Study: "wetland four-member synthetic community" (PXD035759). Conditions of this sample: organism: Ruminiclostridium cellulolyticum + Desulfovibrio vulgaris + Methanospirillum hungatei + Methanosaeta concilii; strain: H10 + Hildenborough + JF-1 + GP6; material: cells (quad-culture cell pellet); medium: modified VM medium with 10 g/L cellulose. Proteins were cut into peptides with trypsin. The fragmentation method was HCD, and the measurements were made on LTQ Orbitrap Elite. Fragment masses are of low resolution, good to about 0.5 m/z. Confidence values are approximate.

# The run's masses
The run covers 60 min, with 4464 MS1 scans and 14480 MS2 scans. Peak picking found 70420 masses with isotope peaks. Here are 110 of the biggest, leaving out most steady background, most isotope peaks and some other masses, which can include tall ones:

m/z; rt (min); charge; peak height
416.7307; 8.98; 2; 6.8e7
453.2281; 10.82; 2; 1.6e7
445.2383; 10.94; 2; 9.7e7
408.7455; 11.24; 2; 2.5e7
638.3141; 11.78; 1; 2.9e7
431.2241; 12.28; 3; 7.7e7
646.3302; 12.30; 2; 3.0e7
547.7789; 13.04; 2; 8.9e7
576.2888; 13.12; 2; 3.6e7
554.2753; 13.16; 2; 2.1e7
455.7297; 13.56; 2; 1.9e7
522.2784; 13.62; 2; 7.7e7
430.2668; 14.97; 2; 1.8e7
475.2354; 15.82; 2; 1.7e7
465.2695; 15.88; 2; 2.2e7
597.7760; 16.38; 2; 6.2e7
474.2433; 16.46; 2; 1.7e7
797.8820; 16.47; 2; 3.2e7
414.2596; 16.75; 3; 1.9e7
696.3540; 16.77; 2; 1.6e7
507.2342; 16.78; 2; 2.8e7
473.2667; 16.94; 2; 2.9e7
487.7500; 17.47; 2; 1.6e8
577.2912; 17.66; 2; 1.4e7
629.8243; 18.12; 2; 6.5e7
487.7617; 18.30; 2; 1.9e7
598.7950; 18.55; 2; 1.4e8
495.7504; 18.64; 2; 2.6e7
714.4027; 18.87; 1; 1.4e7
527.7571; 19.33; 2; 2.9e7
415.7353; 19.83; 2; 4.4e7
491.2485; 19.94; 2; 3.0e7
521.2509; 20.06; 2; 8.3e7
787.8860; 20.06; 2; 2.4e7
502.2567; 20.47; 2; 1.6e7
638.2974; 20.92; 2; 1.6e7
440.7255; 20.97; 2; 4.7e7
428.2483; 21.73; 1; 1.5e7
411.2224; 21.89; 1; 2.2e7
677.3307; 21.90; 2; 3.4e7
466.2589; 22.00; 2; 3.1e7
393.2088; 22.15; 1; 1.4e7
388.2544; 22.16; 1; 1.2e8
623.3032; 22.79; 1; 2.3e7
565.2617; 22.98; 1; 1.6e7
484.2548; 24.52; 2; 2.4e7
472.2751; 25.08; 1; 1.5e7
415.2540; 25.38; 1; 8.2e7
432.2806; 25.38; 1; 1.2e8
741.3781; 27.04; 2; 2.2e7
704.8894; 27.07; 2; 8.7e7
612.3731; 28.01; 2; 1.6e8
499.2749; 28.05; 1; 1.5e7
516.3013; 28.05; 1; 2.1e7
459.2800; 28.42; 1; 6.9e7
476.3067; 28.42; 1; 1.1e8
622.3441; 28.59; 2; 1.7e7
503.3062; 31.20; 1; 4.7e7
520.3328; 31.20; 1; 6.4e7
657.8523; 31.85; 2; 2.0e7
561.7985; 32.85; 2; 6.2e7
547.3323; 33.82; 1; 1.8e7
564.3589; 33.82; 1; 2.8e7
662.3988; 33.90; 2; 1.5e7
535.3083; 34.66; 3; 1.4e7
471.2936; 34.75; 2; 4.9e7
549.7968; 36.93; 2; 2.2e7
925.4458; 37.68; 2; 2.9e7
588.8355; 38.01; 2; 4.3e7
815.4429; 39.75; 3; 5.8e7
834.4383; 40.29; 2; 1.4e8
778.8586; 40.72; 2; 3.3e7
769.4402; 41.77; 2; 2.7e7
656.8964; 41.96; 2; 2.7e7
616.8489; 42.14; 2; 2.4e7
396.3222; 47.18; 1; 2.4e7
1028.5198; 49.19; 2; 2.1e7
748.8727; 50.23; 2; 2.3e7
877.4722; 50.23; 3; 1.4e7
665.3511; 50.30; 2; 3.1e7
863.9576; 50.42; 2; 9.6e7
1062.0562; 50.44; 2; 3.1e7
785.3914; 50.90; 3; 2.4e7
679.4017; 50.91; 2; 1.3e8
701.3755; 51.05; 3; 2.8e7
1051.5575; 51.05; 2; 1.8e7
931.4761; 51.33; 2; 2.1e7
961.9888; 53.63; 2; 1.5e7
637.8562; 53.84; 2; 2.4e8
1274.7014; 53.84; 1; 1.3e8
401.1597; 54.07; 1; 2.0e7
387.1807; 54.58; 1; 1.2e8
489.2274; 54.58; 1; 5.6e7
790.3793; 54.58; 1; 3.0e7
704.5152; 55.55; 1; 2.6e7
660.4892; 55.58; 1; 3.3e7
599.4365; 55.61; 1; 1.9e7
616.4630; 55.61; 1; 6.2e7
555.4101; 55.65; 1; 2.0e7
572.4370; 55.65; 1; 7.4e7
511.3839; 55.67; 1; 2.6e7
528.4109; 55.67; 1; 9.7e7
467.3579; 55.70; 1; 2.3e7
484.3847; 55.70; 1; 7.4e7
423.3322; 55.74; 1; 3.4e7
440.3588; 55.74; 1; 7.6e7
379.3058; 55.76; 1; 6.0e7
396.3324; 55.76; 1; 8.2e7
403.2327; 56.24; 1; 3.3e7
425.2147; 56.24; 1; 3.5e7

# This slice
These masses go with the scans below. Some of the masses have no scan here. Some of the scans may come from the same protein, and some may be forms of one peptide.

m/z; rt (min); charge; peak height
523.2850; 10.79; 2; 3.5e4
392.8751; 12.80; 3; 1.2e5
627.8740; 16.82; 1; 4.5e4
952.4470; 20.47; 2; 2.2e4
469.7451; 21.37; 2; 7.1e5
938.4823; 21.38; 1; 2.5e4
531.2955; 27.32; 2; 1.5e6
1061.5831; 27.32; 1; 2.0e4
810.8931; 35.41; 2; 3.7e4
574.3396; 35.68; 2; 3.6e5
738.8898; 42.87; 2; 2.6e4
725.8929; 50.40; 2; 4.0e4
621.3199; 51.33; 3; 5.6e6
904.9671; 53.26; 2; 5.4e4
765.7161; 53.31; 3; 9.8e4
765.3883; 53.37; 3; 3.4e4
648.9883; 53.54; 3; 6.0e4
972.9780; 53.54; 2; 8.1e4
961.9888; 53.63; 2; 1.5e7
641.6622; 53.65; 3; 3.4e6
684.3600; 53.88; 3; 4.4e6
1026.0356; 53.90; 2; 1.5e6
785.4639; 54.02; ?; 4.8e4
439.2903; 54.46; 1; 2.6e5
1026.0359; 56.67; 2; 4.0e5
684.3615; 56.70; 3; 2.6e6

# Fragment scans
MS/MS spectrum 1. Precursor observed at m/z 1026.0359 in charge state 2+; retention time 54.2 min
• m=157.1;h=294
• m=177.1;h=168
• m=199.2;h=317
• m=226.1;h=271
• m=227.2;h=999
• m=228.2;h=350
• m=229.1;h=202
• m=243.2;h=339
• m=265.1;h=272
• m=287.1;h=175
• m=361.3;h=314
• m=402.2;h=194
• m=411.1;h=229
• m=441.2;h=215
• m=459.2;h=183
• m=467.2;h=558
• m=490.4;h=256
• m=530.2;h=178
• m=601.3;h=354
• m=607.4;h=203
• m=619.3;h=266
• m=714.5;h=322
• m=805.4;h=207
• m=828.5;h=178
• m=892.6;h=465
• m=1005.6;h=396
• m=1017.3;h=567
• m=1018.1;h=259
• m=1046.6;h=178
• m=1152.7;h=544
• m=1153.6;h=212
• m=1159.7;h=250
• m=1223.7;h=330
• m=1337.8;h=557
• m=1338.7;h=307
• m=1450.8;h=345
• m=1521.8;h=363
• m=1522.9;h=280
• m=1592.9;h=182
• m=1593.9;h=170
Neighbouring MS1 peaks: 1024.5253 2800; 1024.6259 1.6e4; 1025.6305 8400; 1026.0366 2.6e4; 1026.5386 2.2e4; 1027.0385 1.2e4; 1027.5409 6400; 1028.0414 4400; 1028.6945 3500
Fragment matches:
y3: 361.3
y4: 490.4
y5: 619.3
y7: 805.4
y8: 892.6
y9: 1005.6
y10: 1152.7
y11: 1223.7
y12: 1337.8
y13: 1450.8
y14: 1521.8
y15: 1592.9
b2: 243.2
b4: 459.2
b5: 530.2
b6: 601.3
b7: 714.5
b8: 828.5
b10: 1046.6
b11: 1159.7
b2-NH3: 226.1
b4-H2O: 441.2
p-H2O^2: 1017.3
y10 13C: 1153.6
y12 13C: 1338.7
y14 13C: 1522.9
y15 13C: 1593.9
Assignment: KNSEAALNAFISSVEETLK
Conf.: 0.99
From: Histone family protein DNA-binding protein (Ccel_2424, B8I5L8)

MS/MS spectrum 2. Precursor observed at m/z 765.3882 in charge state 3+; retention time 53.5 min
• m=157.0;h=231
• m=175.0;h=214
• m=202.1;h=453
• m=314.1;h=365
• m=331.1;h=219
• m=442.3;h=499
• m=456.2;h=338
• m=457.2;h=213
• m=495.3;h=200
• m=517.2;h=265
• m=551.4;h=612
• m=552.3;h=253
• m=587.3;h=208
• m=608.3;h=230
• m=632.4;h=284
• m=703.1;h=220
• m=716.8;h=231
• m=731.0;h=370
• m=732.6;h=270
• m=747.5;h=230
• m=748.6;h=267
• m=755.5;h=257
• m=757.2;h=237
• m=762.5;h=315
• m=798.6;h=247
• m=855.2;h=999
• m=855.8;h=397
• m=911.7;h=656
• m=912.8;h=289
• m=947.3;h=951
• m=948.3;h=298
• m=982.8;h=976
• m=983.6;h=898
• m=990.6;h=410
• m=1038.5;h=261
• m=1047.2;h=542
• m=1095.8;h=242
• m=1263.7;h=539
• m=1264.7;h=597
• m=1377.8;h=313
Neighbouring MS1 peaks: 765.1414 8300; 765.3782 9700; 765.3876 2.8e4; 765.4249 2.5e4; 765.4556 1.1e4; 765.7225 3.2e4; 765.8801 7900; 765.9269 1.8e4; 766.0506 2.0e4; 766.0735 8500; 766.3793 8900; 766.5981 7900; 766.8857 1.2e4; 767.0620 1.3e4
Fragment matches:
y7: 732.6
y9: 990.6
y12: 1263.7
y12^2: 632.4
y14^2: 762.5
y16^2: 855.2
y17^2: 911.7
y17^3: 608.3
y18^2: 947.3
y19^2: 982.8
y20^2: 1047.2
b2: 202.1
b3: 331.1
b3-NH3: 314.1
b5-NH3: 456.2
y20-H2O^2 or y20-NH3^2: 1038.5
Assignment: NSEAALNAFISSVEETLKAGDK
Conf.: 0.90
From: Histone family protein DNA-binding protein (Ccel_2424, B8I5L8)

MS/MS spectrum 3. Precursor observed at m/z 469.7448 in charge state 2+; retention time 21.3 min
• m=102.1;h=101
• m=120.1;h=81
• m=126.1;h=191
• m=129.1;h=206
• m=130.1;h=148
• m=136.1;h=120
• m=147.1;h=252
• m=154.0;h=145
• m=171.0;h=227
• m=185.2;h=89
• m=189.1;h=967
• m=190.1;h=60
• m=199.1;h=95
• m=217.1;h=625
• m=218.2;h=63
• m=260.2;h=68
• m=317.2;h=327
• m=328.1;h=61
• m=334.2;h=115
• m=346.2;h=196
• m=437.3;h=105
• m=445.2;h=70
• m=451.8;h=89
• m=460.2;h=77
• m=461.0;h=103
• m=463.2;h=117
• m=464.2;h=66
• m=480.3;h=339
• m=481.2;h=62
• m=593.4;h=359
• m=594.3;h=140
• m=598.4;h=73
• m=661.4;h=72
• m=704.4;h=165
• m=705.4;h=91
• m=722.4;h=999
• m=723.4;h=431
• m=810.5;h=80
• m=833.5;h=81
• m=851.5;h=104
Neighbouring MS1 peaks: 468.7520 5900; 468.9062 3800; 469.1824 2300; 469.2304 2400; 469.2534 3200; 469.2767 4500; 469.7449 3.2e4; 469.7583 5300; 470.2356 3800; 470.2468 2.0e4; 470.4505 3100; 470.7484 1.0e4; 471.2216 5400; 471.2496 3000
Fragment matches:
y1: 147.1
y2: 260.2
y3: 317.2
y4: 480.3
y5: 593.4
y6: 722.4
y7: 851.5
b2: 217.1
b3: 346.2
y1-H2O: 129.1
y4-NH3: 463.2
y6-H2O: 704.4
y7-H2O: 833.5
b2-H2O: 199.1
b3-H2O: 328.1
b6-H2O: 661.4
a2: 189.1
p-H2O^2: 461.0
Y immonium: 136.1
y4 13C: 481.2
y5 13C: 594.3
y6 13C: 723.4
Assignment: SEELYGIK
Conf.: 0.99
From: Biosynthetic arginine decarboxylase (speA, B8HZX7)

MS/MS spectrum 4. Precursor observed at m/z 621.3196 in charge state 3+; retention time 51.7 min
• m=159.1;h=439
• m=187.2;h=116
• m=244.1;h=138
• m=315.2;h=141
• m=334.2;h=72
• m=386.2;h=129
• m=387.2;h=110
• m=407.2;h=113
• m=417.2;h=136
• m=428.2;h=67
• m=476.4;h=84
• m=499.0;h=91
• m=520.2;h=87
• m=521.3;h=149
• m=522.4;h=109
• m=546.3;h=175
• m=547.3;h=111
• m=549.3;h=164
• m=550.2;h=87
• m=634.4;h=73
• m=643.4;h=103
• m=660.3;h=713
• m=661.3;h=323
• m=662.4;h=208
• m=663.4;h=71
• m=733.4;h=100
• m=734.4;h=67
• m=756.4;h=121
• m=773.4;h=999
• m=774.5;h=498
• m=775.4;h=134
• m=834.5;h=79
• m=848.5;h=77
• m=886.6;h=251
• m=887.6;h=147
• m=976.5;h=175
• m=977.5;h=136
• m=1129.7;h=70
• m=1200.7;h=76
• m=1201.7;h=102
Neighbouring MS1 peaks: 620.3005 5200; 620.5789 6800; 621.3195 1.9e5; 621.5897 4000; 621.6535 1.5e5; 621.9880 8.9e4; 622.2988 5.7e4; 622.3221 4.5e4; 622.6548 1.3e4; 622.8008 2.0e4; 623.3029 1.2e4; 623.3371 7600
Fragment matches: -
Assignment: no confident match

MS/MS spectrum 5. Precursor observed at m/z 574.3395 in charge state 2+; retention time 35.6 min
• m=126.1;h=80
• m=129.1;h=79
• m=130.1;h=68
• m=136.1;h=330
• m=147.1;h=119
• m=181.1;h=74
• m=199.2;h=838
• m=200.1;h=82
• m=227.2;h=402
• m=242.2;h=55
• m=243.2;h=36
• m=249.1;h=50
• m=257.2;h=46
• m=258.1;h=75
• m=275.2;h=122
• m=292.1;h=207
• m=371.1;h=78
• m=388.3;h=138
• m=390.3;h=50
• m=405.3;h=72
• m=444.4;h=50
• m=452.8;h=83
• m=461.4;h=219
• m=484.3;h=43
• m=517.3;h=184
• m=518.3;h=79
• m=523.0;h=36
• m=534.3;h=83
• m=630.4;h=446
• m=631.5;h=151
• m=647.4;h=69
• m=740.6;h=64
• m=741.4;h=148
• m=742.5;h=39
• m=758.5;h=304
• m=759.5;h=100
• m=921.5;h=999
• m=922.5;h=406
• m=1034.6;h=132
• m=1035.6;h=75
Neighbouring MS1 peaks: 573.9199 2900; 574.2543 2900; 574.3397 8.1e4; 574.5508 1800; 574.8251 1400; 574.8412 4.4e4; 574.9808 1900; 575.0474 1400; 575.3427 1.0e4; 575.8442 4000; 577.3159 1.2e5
Fragment matches:
y1: 147.1
y2: 275.2
y3: 388.3
y4: 517.3
y5: 630.4
y6: 758.5
y7: 921.5
y7^2: 461.4
y8: 1034.6
b2: 227.2
b3: 390.3
b5: 631.5
y1-H2O: 129.1
y2-H2O: 257.2
y2-NH3: 258.1
y6-H2O: 740.6
y6-NH3: 741.4
a2: 199.2
Y immonium: 136.1
y6 13C: 759.5
y7 13C: 922.5
y8 13C: 1035.6
Assignment: LLYQLEIQK
Conf.: 0.99
From: Transcription antitermination protein NusB (nusB, B8I3B0)

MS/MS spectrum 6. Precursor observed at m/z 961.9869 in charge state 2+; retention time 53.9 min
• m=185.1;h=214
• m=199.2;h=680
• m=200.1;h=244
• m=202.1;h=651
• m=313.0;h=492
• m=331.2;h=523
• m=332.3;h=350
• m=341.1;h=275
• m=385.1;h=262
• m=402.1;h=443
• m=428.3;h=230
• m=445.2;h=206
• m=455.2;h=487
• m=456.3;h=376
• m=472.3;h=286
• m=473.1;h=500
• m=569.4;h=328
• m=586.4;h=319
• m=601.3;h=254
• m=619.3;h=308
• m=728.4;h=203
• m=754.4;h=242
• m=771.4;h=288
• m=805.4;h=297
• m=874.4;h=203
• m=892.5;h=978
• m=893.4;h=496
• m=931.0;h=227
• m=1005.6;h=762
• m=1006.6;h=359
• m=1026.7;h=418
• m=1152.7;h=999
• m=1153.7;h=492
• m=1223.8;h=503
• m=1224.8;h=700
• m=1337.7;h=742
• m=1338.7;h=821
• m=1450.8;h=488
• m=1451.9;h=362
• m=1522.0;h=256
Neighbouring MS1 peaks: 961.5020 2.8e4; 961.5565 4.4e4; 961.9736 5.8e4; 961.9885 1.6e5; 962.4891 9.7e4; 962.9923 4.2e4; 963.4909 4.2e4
Relative to scan 1, the neutral mass is about 128.10 Da lighter. Recurring here: that scan's y7, y8, y9, y10, y11, y12, y13 and y14. Shifted by that mass: scan 1's b4 to 331.2 (b3 here), b5 to 402.1 (b4 here), b6 to 473.1 (b5 here), b7 to 586.4 (b6 here).
Fragment matches:
y5: 619.3
y7: 805.4
y8: 892.5
y9: 1005.6
y10: 1152.7
y11: 1223.8
y12: 1337.7
y13: 1450.8
y14: 1522.0
b2: 202.1
b3: 331.2
b4: 402.1
b5: 473.1
b6: 586.4
b8: 771.4
y4-H2O: 472.3
y5-H2O: 601.3
y8-H2O: 874.4
b2-NH3: 185.1
b3-H2O: 313.0
b4-NH3: 385.1
b5-H2O: 455.2
b8-NH3: 754.4
a5: 445.2
y8 13C: 893.4
y9 13C: 1006.6
y10 13C: 1153.7
y13 13C: 1451.9
Assignment: NSEAALNAFISSVEETLK
Conf.: 0.99
From: Histone family protein DNA-binding protein (Ccel_2424, B8I5L8)

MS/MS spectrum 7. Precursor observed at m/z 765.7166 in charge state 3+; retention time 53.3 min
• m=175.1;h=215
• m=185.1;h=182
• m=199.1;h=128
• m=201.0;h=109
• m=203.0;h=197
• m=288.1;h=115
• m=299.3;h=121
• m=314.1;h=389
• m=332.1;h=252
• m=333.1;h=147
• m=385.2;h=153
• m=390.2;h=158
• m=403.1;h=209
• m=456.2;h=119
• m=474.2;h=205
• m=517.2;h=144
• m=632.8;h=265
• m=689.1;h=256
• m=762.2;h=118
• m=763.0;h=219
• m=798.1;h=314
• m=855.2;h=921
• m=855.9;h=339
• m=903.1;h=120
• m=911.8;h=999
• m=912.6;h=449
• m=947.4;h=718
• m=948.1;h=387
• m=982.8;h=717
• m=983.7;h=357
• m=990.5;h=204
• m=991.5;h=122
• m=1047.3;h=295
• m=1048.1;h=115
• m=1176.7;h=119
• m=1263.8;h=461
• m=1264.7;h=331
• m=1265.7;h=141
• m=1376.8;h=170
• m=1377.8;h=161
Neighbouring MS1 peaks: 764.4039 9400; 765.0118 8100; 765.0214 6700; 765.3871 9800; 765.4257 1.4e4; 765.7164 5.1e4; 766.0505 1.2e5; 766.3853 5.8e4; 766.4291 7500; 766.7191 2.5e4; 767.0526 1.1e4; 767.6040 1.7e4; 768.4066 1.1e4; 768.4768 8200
Compared with scan 2, this peptide measures about 0.99 Da heavier. Recurring here: scan 2's y12, y12^2, y14^2, y16^2, y17^2, y18^2, y19^2 and y20^2.
Fragment matches:
y4: 390.2
y9: 990.5
y11: 1176.7
y12: 1263.8
y12^2: 632.8
y13: 1376.8
y13^2: 689.1
y14^2: 762.2
y15^2: 798.1
y16^2: 855.2
y17^2: 911.8
y18^2: 947.4
y19^2: 982.8
y20^2: 1047.3
b2: 203.0
b3: 332.1
b4: 403.1
b5: 474.2
b2-H2O: 185.1
b3-H2O: 314.1
b4-H2O: 385.2
b5-H2O: 456.2
a2: 175.1
y9 13C: 991.5
y12 13C: 1264.7
y13 13C: 1377.8
Assignment: N(+0.98)SEAALNAFISSVEETLKAGDK
Conf.: 0.98
From: Histone family protein DNA-binding protein (Ccel_2424, B8I5L8)

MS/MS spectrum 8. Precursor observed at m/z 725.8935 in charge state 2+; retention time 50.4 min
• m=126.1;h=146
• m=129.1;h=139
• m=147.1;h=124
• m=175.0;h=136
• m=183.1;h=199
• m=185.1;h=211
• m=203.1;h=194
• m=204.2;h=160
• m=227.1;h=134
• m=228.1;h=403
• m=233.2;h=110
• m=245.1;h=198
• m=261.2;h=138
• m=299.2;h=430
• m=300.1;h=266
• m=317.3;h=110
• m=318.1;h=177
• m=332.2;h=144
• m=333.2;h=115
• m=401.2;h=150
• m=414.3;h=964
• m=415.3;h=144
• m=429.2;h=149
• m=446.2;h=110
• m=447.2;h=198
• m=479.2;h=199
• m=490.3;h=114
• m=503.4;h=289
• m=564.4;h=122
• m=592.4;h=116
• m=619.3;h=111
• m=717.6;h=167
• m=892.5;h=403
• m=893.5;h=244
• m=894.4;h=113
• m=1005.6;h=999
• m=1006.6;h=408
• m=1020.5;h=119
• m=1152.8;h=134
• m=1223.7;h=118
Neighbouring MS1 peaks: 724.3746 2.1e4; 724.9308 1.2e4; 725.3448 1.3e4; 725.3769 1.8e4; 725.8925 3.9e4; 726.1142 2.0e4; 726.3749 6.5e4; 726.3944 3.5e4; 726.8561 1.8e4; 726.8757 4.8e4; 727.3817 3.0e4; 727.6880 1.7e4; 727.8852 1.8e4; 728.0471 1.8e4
Relative to scan 6, this peptide measures about 472.19 Da lighter. The peaks in common include that scan's y5, y8, y9, y10 and y11. Shifted by that mass: that scan's b8 to 299.2 (b3 here).
Fragment matches:
y1: 147.1
y4: 490.3
y5: 619.3
y8: 892.5
y9: 1005.6
y9^2: 503.4
y10: 1152.8
y11: 1223.7
b2: 228.1
b3: 299.2
b4: 446.2
y1-H2O: 129.1
b4-NH3: 429.2
y8 13C: 893.5
y9 13C: 1006.6
Assignment: LNAFISSVEETLK
Conf.: 0.99
From: Histone family protein DNA-binding protein (Ccel_2424, B8I5L8)

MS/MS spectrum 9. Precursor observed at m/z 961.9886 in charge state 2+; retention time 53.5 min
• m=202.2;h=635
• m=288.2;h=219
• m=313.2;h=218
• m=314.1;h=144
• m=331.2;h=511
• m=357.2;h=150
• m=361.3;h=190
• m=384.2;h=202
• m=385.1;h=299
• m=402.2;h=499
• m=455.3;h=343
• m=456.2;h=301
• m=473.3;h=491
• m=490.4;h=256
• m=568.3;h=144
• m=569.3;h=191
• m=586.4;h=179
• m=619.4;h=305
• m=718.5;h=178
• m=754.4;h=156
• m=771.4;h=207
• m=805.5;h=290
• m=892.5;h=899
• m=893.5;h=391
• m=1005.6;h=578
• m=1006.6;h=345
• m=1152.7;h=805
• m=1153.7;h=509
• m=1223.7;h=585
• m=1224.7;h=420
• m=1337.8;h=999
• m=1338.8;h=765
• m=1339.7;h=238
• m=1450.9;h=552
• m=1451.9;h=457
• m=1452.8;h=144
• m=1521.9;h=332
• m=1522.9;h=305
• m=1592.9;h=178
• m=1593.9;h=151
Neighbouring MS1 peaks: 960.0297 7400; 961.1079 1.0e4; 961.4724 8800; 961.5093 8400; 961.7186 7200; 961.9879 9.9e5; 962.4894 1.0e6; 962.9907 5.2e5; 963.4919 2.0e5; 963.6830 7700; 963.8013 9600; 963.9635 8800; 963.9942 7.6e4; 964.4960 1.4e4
The same precursor as scan 6 and at about the same time. The peaks in common include that scan's y7, y8, y9, y10, y11, y12, y13 and y14.
Fragment matches:
y3: 361.3
y4: 490.4
y5: 619.4
y6: 718.5
y7: 805.5
y8: 892.5
y9: 1005.6
y10: 1152.7
y11: 1223.7
y12: 1337.8
y13: 1450.9
y14: 1521.9
y15: 1592.9
b2: 202.2
b3: 331.2
b4: 402.2
b5: 473.3
b6: 586.4
b8: 771.4
b3-H2O: 313.2
b4-H2O: 384.2
b4-NH3: 385.1
b5-H2O: 455.3
b6-H2O: 568.3
b6-NH3: 569.3
b8-NH3: 754.4
y8 13C: 893.5
y9 13C: 1006.6
y10 13C: 1153.7
y11 13C: 1224.7
y12 13C: 1338.8
y13 13C: 1451.9
y14 13C: 1522.9
y15 13C: 1593.9
Assignment: NSEAALNAFISSVEETLK
Conf.: 0.99
From: Histone family protein DNA-binding protein (Ccel_2424, B8I5L8)

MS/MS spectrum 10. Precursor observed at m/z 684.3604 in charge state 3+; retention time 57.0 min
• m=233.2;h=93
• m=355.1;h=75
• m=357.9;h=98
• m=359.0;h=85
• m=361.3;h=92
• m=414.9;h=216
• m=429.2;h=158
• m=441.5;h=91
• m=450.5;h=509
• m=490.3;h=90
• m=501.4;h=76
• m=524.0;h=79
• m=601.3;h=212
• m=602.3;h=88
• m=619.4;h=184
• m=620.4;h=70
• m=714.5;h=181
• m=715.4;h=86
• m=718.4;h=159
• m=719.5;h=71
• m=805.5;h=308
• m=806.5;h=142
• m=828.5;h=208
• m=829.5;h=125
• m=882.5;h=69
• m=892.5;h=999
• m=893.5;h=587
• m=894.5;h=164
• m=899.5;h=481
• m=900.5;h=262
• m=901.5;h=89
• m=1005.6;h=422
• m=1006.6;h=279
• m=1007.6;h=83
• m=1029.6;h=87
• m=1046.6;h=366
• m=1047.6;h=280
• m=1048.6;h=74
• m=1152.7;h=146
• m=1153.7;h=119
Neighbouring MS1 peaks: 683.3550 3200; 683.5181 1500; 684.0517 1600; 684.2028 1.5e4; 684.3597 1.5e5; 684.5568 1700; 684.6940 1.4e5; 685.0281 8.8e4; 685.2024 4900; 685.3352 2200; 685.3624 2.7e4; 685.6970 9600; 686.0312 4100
Same neutral mass as scan 1, at another charge, but 3 min later. The peaks in common include that scan's b10, y3, y4, y5, y7, y8, y9 and y10.
Fragment matches:
y3: 361.3
y4: 490.3
y5: 619.4
y6: 718.4
y7: 805.5
y8: 892.5
y9: 1005.6
y10: 1152.7
b6: 601.3
b7: 714.5
b7^2: 357.9
b8: 828.5
b8^2: 414.9
b9: 899.5
b9^2: 450.5
b10: 1046.6
b10^2: 524.0
b9-NH3: 882.5
b9-H2O^2: 441.5
y5 13C: 620.4
b7 13C: 715.4
y6 13C: 719.5
y7 13C: 806.5
b8 13C: 829.5
y8 13C: 893.5
b9 13C: 900.5
y9 13C: 1006.6
b10 13C: 1047.6
y10 13C: 1153.7
Assignment: KNSEAALNAFISSVEETLK
Conf.: 0.99
From: Histone family protein DNA-binding protein (Ccel_2424, B8I5L8)

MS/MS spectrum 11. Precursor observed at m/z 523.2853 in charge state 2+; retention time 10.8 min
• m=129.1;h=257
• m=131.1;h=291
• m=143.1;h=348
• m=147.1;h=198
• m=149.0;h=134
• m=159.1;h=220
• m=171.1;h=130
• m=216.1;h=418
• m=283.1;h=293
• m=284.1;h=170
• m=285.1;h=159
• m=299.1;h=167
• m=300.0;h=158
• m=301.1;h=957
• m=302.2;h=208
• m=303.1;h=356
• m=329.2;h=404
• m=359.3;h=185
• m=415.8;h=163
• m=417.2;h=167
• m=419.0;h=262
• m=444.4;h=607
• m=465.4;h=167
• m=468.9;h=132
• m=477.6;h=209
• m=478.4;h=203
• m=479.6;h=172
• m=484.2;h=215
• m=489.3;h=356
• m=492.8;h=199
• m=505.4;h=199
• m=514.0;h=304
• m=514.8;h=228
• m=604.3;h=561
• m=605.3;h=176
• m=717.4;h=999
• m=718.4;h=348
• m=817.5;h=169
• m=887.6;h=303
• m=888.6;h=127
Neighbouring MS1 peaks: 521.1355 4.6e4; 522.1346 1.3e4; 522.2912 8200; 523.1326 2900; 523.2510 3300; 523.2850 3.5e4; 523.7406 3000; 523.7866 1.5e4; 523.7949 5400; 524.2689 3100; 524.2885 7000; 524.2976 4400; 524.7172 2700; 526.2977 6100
Fragment matches:
y1: 147.1
y4: 489.3
y5: 604.3
y6: 717.4
y6^2: 359.3
y7^2: 415.8
y8: 887.6
y8^2: 444.4
b2: 159.1
b3: 216.1
b4: 329.2
y1-H2O: 129.1
a2: 131.1
y2 or y5^2: 303.1
p-H2O^2: 514.0
y5 13C: 605.3
y6 13C: 718.4
y8 13C: 888.6
Assignment: SAGIIDGERK
Conf.: 0.99
From: Transcriptional regulator, ArsR family (Ccel_1143, B8I000)

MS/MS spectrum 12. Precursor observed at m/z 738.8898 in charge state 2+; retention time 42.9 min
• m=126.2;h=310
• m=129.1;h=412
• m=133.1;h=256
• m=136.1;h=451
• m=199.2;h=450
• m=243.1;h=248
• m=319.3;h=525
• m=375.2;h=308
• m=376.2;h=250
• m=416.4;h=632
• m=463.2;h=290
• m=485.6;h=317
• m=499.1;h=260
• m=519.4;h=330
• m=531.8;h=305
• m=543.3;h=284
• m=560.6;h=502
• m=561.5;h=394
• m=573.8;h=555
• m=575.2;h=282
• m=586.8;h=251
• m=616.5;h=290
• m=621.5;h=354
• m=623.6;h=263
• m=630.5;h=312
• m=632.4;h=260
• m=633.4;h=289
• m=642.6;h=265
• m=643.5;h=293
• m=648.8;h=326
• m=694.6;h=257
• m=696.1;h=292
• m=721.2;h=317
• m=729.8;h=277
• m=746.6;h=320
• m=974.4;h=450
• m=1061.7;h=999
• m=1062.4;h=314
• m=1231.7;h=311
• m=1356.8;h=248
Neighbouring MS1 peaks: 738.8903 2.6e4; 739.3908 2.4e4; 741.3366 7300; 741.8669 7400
Fragment matches:
y3: 319.3
y5: 519.4
y6: 633.4
y7: 746.6
y9: 974.4
y10: 1061.7
y10^2: 531.8
y11: 1231.7
y11^2: 616.5
b3: 416.4
y1-H2O: 129.1
p-H2O^2: 729.8
Assignment: MNK(+42.01)SDLINSIATK
Conf.: 0.75
Competing matches: (+42.01)-MNKSDLINSIATK 0.05
Localization is not certain.
From: Histone family protein DNA-binding protein (Ccel_2424, B8I5L8)

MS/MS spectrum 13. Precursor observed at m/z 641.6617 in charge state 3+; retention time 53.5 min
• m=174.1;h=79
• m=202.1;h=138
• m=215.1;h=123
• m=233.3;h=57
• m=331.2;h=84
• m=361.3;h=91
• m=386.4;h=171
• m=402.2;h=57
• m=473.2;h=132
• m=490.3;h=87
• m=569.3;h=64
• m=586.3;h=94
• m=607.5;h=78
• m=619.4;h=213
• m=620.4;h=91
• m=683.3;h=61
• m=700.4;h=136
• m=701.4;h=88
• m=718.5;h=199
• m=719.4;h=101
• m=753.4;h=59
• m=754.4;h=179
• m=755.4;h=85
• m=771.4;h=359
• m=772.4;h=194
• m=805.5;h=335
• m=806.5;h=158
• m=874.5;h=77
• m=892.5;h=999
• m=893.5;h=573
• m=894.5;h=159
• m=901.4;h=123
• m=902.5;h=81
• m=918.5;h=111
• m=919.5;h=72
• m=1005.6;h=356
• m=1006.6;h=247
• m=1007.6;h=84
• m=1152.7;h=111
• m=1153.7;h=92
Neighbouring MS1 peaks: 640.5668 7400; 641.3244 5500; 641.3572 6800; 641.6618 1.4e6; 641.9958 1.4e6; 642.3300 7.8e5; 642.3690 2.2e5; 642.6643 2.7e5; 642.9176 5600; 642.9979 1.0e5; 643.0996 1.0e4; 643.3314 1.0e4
The same neutral mass as scan 9, at another charge and at about the same time. Recurring here: scan 9's y3, y4, y5, y6, y7, y8, y9 and y10.
Fragment matches:
y3: 361.3
y4: 490.3
y5: 619.4
y6: 718.5
y7: 805.5
y8: 892.5
y9: 1005.6
y10: 1152.7
b2: 202.1
b3: 331.2
b4: 402.2
b5: 473.2
b6: 586.3
b7: 700.4
b8: 771.4
b8^2: 386.4
b9: 918.5
y8-H2O: 874.5
b6-NH3: 569.3
b7-NH3: 683.3
b8-H2O: 753.4
b8-NH3: 754.4
b9-NH3: 901.4
a2: 174.1
y5 13C: 620.4
y6 13C: 719.4
b8-NH3 13C: 755.4
b8 13C: 772.4
y7 13C: 806.5
y8 13C: 893.5
b9-NH3 13C: 902.5
b9 13C: 919.5
y9 13C: 1006.6
y10 13C: 1153.7
Assignment: NSEAALNAFISSVEETLK
Conf.: 0.99
From: Histone family protein DNA-binding protein (Ccel_2424, B8I5L8)

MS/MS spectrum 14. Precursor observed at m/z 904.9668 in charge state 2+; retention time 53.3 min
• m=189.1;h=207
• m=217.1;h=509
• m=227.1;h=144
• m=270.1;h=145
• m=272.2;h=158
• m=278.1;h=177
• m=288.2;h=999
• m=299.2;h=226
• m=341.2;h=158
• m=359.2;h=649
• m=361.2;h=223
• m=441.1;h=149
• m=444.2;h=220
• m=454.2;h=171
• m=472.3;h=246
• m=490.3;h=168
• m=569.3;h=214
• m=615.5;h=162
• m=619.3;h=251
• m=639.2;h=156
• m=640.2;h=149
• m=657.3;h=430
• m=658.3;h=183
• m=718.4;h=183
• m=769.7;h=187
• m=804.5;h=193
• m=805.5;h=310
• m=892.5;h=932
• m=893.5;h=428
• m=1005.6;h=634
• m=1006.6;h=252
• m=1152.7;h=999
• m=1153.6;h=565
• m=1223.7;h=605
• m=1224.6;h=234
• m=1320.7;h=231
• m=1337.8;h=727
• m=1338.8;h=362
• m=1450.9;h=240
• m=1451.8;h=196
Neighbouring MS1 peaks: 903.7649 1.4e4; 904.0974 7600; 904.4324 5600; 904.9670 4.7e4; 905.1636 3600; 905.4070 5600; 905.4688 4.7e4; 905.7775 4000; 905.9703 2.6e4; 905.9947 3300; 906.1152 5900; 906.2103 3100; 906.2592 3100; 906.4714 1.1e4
Compared with scan 6, this peptide measures about 114.04 Da lighter. Shared peaks include that scan's y5, y7, y8, y9, y10, y11, y12 and y13. Moved by the same mass: scan 6's b3 to 217.1 (b2 here), b4 to 288.2 (b3 here), b5 to 359.2 (b4 here), b6 to 472.3 (b5 here), b8 to 657.3 (b7 here).
Fragment matches:
y3: 361.2
y4: 490.3
y5: 619.3
y6: 718.4
y7: 805.5
y8: 892.5
y9: 1005.6
y10: 1152.7
y11: 1223.7
y12: 1337.8
y13: 1450.9
b2: 217.1
b3: 288.2
b4: 359.2
b5: 472.3
b7: 657.3
b8: 804.5
y12-NH3: 1320.7
b3-H2O: 270.1
b4-H2O: 341.2
b5-H2O: 454.2
b6-NH3: 569.3
b7-H2O: 639.2
a2: 189.1
a5: 444.2
b7 13C: 658.3
y8 13C: 893.5
y9 13C: 1006.6
y10 13C: 1153.6
y11 13C: 1224.6
y12 13C: 1338.8
y13 13C: 1451.8
Assignment: SEAALNAFISSVEETLK
Conf.: 0.99
From: Histone family protein DNA-binding protein (Ccel_2424, B8I5L8)

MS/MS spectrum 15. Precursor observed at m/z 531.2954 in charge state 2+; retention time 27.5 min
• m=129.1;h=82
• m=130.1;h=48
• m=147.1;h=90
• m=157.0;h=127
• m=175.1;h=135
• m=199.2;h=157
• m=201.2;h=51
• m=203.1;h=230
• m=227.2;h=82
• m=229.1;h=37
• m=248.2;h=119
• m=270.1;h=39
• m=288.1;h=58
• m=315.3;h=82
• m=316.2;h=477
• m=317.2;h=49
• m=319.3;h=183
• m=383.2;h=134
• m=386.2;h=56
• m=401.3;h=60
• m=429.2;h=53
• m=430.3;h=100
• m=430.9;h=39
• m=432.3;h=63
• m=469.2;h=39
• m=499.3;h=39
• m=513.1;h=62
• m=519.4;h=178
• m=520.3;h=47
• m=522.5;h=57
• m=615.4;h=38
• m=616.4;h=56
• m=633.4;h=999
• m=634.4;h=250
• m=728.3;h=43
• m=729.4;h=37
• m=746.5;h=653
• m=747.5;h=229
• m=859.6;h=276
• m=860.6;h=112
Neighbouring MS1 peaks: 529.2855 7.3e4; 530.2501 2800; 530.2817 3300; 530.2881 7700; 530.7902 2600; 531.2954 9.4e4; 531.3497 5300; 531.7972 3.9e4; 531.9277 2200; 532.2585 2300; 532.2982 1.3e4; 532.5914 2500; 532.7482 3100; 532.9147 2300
Fragment matches:
y1: 147.1
y2: 248.2
y3: 319.3
y4: 432.3
y5: 519.4
y6: 633.4
y7: 746.5
y8: 859.6
y8^2: 430.3
b2: 203.1
b3: 316.2
b4: 429.2
y1-H2O: 129.1
y6-H2O: 615.4
y6-NH3: 616.4
a2: 175.1
a3: 288.1
a4: 401.3
p-H2O^2: 522.5
y5 13C: 520.3
y6 13C: 634.4
y7 13C: 747.5
y8 13C: 860.6
Assignment: SDLINSIATK
Conf.: 0.99
From: Histone family protein DNA-binding protein (Ccel_2424, B8I5L8)

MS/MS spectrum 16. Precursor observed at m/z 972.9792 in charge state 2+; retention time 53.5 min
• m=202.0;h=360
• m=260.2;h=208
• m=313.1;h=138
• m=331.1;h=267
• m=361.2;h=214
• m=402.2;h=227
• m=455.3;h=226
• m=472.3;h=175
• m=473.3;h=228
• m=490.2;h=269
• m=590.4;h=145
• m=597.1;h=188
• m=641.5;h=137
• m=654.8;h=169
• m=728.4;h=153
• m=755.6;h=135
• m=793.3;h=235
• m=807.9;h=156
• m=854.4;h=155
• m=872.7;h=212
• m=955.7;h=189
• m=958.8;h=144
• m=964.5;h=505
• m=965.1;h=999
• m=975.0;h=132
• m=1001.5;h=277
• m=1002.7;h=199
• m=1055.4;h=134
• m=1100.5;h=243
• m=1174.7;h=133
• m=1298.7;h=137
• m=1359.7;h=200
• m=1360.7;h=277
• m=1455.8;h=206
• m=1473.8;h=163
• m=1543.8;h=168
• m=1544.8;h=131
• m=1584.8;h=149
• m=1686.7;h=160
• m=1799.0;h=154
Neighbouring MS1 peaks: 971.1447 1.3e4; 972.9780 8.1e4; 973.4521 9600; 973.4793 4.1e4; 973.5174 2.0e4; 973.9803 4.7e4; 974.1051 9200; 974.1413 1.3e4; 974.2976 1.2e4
Against scan 13, the neutral mass is about 21.98 Da heavier. The peaks in common include scan 13's b2, b3, b4, b5, y3 and y4. Shifted by that mass: that scan's y5 to 641.5, y10 to 1174.7.
Fragment matches:
y2: 260.2
y3: 361.2
y4: 490.2
y5: 641.5
y10: 1174.7
y12: 1359.7
y14: 1543.8
y15^2: 807.9
y16^2: 872.7
b2: 202.0
b3: 331.1
b4: 402.2
b5: 473.3
b15: 1584.8
b17: 1799.0
y4-H2O: 472.3
b3-H2O: 313.1
b5-H2O: 455.3
b11-H2O: 1100.5
y13-NH3 or b14: 1455.8
p-H2O^2: 964.5
y14 13C: 1544.8
Assignment: NSEAALNAFISSVEETLK with a sodium ion in place of a proton (+21.982 Da); the site is not settled
Conf.: 0.90
From: Histone family protein DNA-binding protein (Ccel_2424, B8I5L8)

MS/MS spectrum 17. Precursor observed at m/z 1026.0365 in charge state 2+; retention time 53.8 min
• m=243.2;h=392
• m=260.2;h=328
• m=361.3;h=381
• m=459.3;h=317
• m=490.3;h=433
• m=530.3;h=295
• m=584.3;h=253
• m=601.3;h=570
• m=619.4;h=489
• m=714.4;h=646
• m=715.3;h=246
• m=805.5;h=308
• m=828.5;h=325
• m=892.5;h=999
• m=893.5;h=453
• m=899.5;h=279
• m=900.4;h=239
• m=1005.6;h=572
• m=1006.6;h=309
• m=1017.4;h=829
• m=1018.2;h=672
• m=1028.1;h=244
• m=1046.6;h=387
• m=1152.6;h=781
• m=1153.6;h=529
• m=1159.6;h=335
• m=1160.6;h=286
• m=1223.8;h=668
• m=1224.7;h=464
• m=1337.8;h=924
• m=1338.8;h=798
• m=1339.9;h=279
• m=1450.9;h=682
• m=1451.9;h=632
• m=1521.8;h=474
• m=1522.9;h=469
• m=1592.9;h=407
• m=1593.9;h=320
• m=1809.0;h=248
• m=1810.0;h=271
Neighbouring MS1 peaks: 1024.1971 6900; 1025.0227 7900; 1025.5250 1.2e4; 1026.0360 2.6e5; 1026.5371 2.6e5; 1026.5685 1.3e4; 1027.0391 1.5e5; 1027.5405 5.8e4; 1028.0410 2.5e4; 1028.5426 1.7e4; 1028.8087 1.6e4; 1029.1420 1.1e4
Same neutral mass as scan 10, at another charge, but 3 min earlier. The peaks in common include scan 10's b10, y3, y4, y5, y7, y8, y9 and y10.
Fragment matches:
y2: 260.2
y3: 361.3
y4: 490.3
y5: 619.4
y7: 805.5
y8: 892.5
y9: 1005.6
y10: 1152.6
y11: 1223.8
y12: 1337.8
y13: 1450.9
y14: 1521.8
y15: 1592.9
y17: 1809.0
b2: 243.2
b4: 459.3
b5: 530.3
b6: 601.3
b7: 714.4
b8: 828.5
b9: 899.5
b10: 1046.6
b11: 1159.6
b6-NH3: 584.3
p-H2O^2: 1017.4
b7 13C: 715.3
y8 13C: 893.5
y9 13C: 1006.6
y10 13C: 1153.6
b11 13C: 1160.6
y11 13C: 1224.7
y12 13C: 1338.8
y13 13C: 1451.9
y14 13C: 1522.9
y15 13C: 1593.9
y17 13C: 1810.0
Assignment: KNSEAALNAFISSVEETLK
Conf.: 0.99
From: Histone family protein DNA-binding protein (Ccel_2424, B8I5L8)

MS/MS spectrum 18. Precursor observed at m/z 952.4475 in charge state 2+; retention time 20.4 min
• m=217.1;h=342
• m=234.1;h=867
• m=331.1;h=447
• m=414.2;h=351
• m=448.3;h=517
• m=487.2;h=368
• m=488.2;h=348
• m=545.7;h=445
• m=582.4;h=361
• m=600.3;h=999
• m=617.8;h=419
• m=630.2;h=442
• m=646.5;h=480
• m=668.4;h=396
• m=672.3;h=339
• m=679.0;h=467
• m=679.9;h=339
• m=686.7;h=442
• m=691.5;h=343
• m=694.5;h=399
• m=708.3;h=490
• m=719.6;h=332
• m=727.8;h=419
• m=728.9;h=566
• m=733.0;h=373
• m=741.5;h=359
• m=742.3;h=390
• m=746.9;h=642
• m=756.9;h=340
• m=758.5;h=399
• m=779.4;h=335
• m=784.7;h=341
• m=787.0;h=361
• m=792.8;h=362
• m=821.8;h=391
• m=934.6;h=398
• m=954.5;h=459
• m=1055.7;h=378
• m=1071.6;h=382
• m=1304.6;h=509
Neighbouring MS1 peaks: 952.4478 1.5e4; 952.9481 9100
Fragment matches:
y2: 234.1
y4: 448.3
y6: 691.5
y12: 1304.6
b5: 487.2
b6: 600.3
b9: 954.5
b10: 1055.7
b6-H2O: 582.4
Assignment: VSKGDLPQETSANEVDSQ
Conf.: 0.90
From: Transcription antitermination protein NusB (nusB, B8I3B0)

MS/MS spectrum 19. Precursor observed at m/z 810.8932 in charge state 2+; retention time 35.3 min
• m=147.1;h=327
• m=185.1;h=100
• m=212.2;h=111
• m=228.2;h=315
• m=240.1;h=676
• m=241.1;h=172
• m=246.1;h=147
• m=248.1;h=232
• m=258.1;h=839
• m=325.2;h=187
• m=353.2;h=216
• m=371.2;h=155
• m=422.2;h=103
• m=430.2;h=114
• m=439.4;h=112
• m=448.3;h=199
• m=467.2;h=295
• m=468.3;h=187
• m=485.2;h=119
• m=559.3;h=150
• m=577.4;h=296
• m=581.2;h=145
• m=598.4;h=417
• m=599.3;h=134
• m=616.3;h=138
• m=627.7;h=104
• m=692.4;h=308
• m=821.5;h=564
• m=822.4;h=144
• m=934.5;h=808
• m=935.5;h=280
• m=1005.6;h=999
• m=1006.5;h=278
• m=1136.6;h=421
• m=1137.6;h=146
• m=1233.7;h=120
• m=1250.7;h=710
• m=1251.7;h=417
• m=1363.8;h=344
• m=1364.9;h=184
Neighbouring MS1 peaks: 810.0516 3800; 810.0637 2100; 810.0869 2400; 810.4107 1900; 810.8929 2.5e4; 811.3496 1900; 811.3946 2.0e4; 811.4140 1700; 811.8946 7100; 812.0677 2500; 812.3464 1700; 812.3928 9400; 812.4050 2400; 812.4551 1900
Fragment matches:
y1: 147.1
y2: 248.1
y4: 448.3
y5: 577.4
y6: 692.4
y7: 821.5
y8: 934.5
y9: 1005.6
y10: 1136.6
y11: 1250.7
y12: 1363.8
b2: 258.1
b3: 371.2
b4: 485.2
b5: 616.3
y4-H2O: 430.2
y5-H2O: 559.3
y11-NH3: 1233.7
b2-H2O: 240.1
b3-H2O: 353.2
b4-H2O: 467.2
b5-H2O: 598.4
y7 13C: 822.4
y8 13C: 935.5
y9 13C: 1006.5
y10 13C: 1137.6
y11 13C: 1251.7
y12 13C: 1364.9
Assignment: EQINMALEDESLTK
Conf.: 0.99
From: Transcription antitermination protein NusB (nusB, B8I3B0)

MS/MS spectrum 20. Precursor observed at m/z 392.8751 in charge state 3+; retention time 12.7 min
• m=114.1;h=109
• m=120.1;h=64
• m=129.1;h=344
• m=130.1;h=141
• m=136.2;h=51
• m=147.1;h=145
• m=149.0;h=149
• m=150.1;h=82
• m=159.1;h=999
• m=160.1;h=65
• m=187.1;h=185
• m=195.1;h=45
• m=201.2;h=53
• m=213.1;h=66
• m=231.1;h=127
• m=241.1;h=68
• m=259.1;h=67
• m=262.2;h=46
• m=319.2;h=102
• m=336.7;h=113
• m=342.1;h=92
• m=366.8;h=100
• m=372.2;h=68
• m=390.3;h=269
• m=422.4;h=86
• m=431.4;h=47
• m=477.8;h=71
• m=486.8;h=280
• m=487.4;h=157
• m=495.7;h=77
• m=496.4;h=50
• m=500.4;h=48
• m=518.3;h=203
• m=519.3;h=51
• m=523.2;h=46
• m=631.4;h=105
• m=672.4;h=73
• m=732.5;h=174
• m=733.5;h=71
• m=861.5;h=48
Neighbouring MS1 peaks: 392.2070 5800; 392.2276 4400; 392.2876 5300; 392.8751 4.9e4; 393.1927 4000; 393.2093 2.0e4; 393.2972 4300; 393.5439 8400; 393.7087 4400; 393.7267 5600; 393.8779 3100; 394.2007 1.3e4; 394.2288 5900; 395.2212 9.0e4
Fragment matches:
y1: 147.1
y2: 262.2
y3: 319.2
y4: 390.3
y5: 518.3
y6: 631.4
y7: 732.5
y7^2: 366.8
y8: 861.5
y8^2: 431.4
y9^2: 495.7
b2: 187.1
y1-H2O: 129.1
y4-H2O: 372.2
y5-H2O: 500.4
y8-H2O^2: 422.4
y9-H2O^2: 486.8
a2: 159.1
y5 13C: 519.3
y7 13C: 733.5
Assignment: SVEETLKAGDK
Conf.: 0.99
From: Histone family protein DNA-binding protein (Ccel_2424, B8I5L8)

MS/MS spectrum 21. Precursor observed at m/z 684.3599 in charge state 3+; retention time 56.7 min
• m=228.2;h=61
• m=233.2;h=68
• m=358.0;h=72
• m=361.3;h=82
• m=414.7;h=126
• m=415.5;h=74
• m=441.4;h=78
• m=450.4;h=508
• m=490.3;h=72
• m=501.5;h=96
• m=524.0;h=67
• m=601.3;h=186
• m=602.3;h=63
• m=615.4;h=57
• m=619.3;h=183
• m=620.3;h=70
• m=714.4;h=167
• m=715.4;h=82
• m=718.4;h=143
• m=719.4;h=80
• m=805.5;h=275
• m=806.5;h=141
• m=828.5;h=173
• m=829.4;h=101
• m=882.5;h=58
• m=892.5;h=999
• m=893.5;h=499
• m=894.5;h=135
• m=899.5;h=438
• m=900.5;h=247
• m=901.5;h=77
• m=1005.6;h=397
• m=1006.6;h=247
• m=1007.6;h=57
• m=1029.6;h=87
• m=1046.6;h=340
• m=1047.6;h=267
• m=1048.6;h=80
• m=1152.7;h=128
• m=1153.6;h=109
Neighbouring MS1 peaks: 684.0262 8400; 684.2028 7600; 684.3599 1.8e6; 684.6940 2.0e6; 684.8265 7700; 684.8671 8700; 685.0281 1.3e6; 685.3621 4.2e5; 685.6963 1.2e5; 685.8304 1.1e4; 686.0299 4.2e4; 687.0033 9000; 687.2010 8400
The same neutral mass as scan 17, in a different charge state, but 3 min later. Recurring here: scan 17's b10, y3, y4, y5, y7, y8, y9 and y10.
Fragment matches:
y3: 361.3
y4: 490.3
y5: 619.3
y6: 718.4
y7: 805.5
y8: 892.5
y9: 1005.6
y10: 1152.7
b6: 601.3
b7: 714.4
b7^2: 358.0
b8: 828.5
b8^2: 414.7
b9: 899.5
b9^2: 450.4
b10: 1046.6
b10^2: 524.0
b9-NH3: 882.5
b10-NH3: 1029.6
y5 13C: 620.3
b7 13C: 715.4
y6 13C: 719.4
y7 13C: 806.5
b8 13C: 829.4
y8 13C: 893.5
b9 13C: 900.5
y9 13C: 1006.6
b10 13C: 1047.6
y10 13C: 1153.6
Assignment: KNSEAALNAFISSVEETLK
Conf.: 0.99
From: Histone family protein DNA-binding protein (Ccel_2424, B8I5L8)

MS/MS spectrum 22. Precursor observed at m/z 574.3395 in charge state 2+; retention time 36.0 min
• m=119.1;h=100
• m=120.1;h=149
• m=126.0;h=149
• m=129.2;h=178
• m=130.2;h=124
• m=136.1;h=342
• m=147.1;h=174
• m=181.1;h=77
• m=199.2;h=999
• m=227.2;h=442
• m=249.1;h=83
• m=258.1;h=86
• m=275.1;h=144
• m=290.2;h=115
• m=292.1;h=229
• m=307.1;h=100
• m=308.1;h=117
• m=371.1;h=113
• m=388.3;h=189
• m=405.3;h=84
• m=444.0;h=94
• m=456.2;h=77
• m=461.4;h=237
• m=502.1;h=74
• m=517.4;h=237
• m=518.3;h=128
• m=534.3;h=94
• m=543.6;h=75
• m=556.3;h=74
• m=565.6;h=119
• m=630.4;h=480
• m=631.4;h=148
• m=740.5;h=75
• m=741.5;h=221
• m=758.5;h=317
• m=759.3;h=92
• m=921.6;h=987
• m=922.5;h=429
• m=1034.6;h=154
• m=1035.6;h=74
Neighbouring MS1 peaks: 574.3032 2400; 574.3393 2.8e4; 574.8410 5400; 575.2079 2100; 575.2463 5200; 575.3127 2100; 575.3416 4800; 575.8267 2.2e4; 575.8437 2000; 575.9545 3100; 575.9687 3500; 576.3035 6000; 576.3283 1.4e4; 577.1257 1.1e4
The same precursor as scan 5 and at about the same time. The peaks in common include scan 5's y2, y3, y4, y5, y6, y7, y7^2 and y8.
Fragment matches:
y1: 147.1
y2: 275.1
y3: 388.3
y4: 517.4
y5: 630.4
y6: 758.5
y7: 921.6
y7^2: 461.4
y8: 1034.6
b2: 227.2
y1-H2O: 129.2
y2-NH3: 258.1
y6-H2O: 740.5
a2: 199.2
p-H2O^2: 565.6
Y immonium: 136.1
y6 13C: 759.3
y7 13C: 922.5
y8 13C: 1035.6
Assignment: LLYQLEIQK
Conf.: 0.99
From: Transcription antitermination protein NusB (nusB, B8I3B0)

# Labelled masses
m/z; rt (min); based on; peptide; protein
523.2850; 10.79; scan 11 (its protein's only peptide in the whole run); SAGIIDGERK; Transcriptional regulator, ArsR family (B8I000) (rests on one peptide)
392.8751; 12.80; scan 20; SVEETLKAGDK; Histone family protein DNA-binding protein (B8I5L8)
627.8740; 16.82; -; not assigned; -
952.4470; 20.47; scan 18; VSKGDLPQETSANEVDSQ; nusB
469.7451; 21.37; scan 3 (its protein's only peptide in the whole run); SEELYGIK; speA (rests on one peptide)
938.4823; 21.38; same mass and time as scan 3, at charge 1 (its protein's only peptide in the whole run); SEELYGIK; speA (rests on one peptide)
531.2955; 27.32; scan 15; SDLINSIATK; Histone family protein DNA-binding protein (B8I5L8)
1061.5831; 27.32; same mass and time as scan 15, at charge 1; SDLINSIATK; Histone family protein DNA-binding protein (B8I5L8)
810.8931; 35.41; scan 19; EQINMALEDESLTK; nusB
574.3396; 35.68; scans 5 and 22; LLYQLEIQK; nusB
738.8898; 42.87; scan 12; MNK(+42.01)SDLINSIATK (site uncertain); Histone family protein DNA-binding protein (B8I5L8)
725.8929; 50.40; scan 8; LNAFISSVEETLK; Histone family protein DNA-binding protein (B8I5L8)
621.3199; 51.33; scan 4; not assigned; -
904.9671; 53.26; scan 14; SEAALNAFISSVEETLK; Histone family protein DNA-binding protein (B8I5L8)
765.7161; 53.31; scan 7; N(+0.98)SEAALNAFISSVEETLKAGDK; Histone family protein DNA-binding protein (B8I5L8)
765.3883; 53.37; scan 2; NSEAALNAFISSVEETLKAGDK; Histone family protein DNA-binding protein (B8I5L8)
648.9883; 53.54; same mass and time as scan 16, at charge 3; NSEAALNAFISSVEETLK plus a sodium ion in place of a proton (+21.982 Da), site not determined; Histone family protein DNA-binding protein (B8I5L8)
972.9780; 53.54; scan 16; NSEAALNAFISSVEETLK plus a sodium ion in place of a proton (+21.982 Da), site not determined; Histone family protein DNA-binding protein (B8I5L8)
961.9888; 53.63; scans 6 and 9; NSEAALNAFISSVEETLK; Histone family protein DNA-binding protein (B8I5L8)
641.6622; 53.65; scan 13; NSEAALNAFISSVEETLK; Histone family protein DNA-binding protein (B8I5L8)
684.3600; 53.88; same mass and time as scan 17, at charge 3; KNSEAALNAFISSVEETLK; Histone family protein DNA-binding protein (B8I5L8)
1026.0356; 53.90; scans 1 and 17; KNSEAALNAFISSVEETLK; Histone family protein DNA-binding protein (B8I5L8)
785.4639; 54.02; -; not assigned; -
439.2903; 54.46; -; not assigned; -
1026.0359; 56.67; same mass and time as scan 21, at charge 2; KNSEAALNAFISSVEETLK; Histone family protein DNA-binding protein (B8I5L8)
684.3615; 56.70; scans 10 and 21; KNSEAALNAFISSVEETLK; Histone family protein DNA-binding protein (B8I5L8)

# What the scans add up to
- Scans 1, 2, 6, 7, 8, 9, 10, 12, 13, 14, 15, 16, 17, 20 and 21: 8 peptides of Histone family protein DNA-binding protein (Ccel_2424, B8I5L8). These scans cover residues 1-13 and 19-41 of its 91 residues.
- Scans 5, 18, 19 and 22: 3 peptides of Transcription antitermination protein NusB (nusB, B8I3B0). These scans cover residues 13-21, 26-39 and 128-145 of its 145 residues.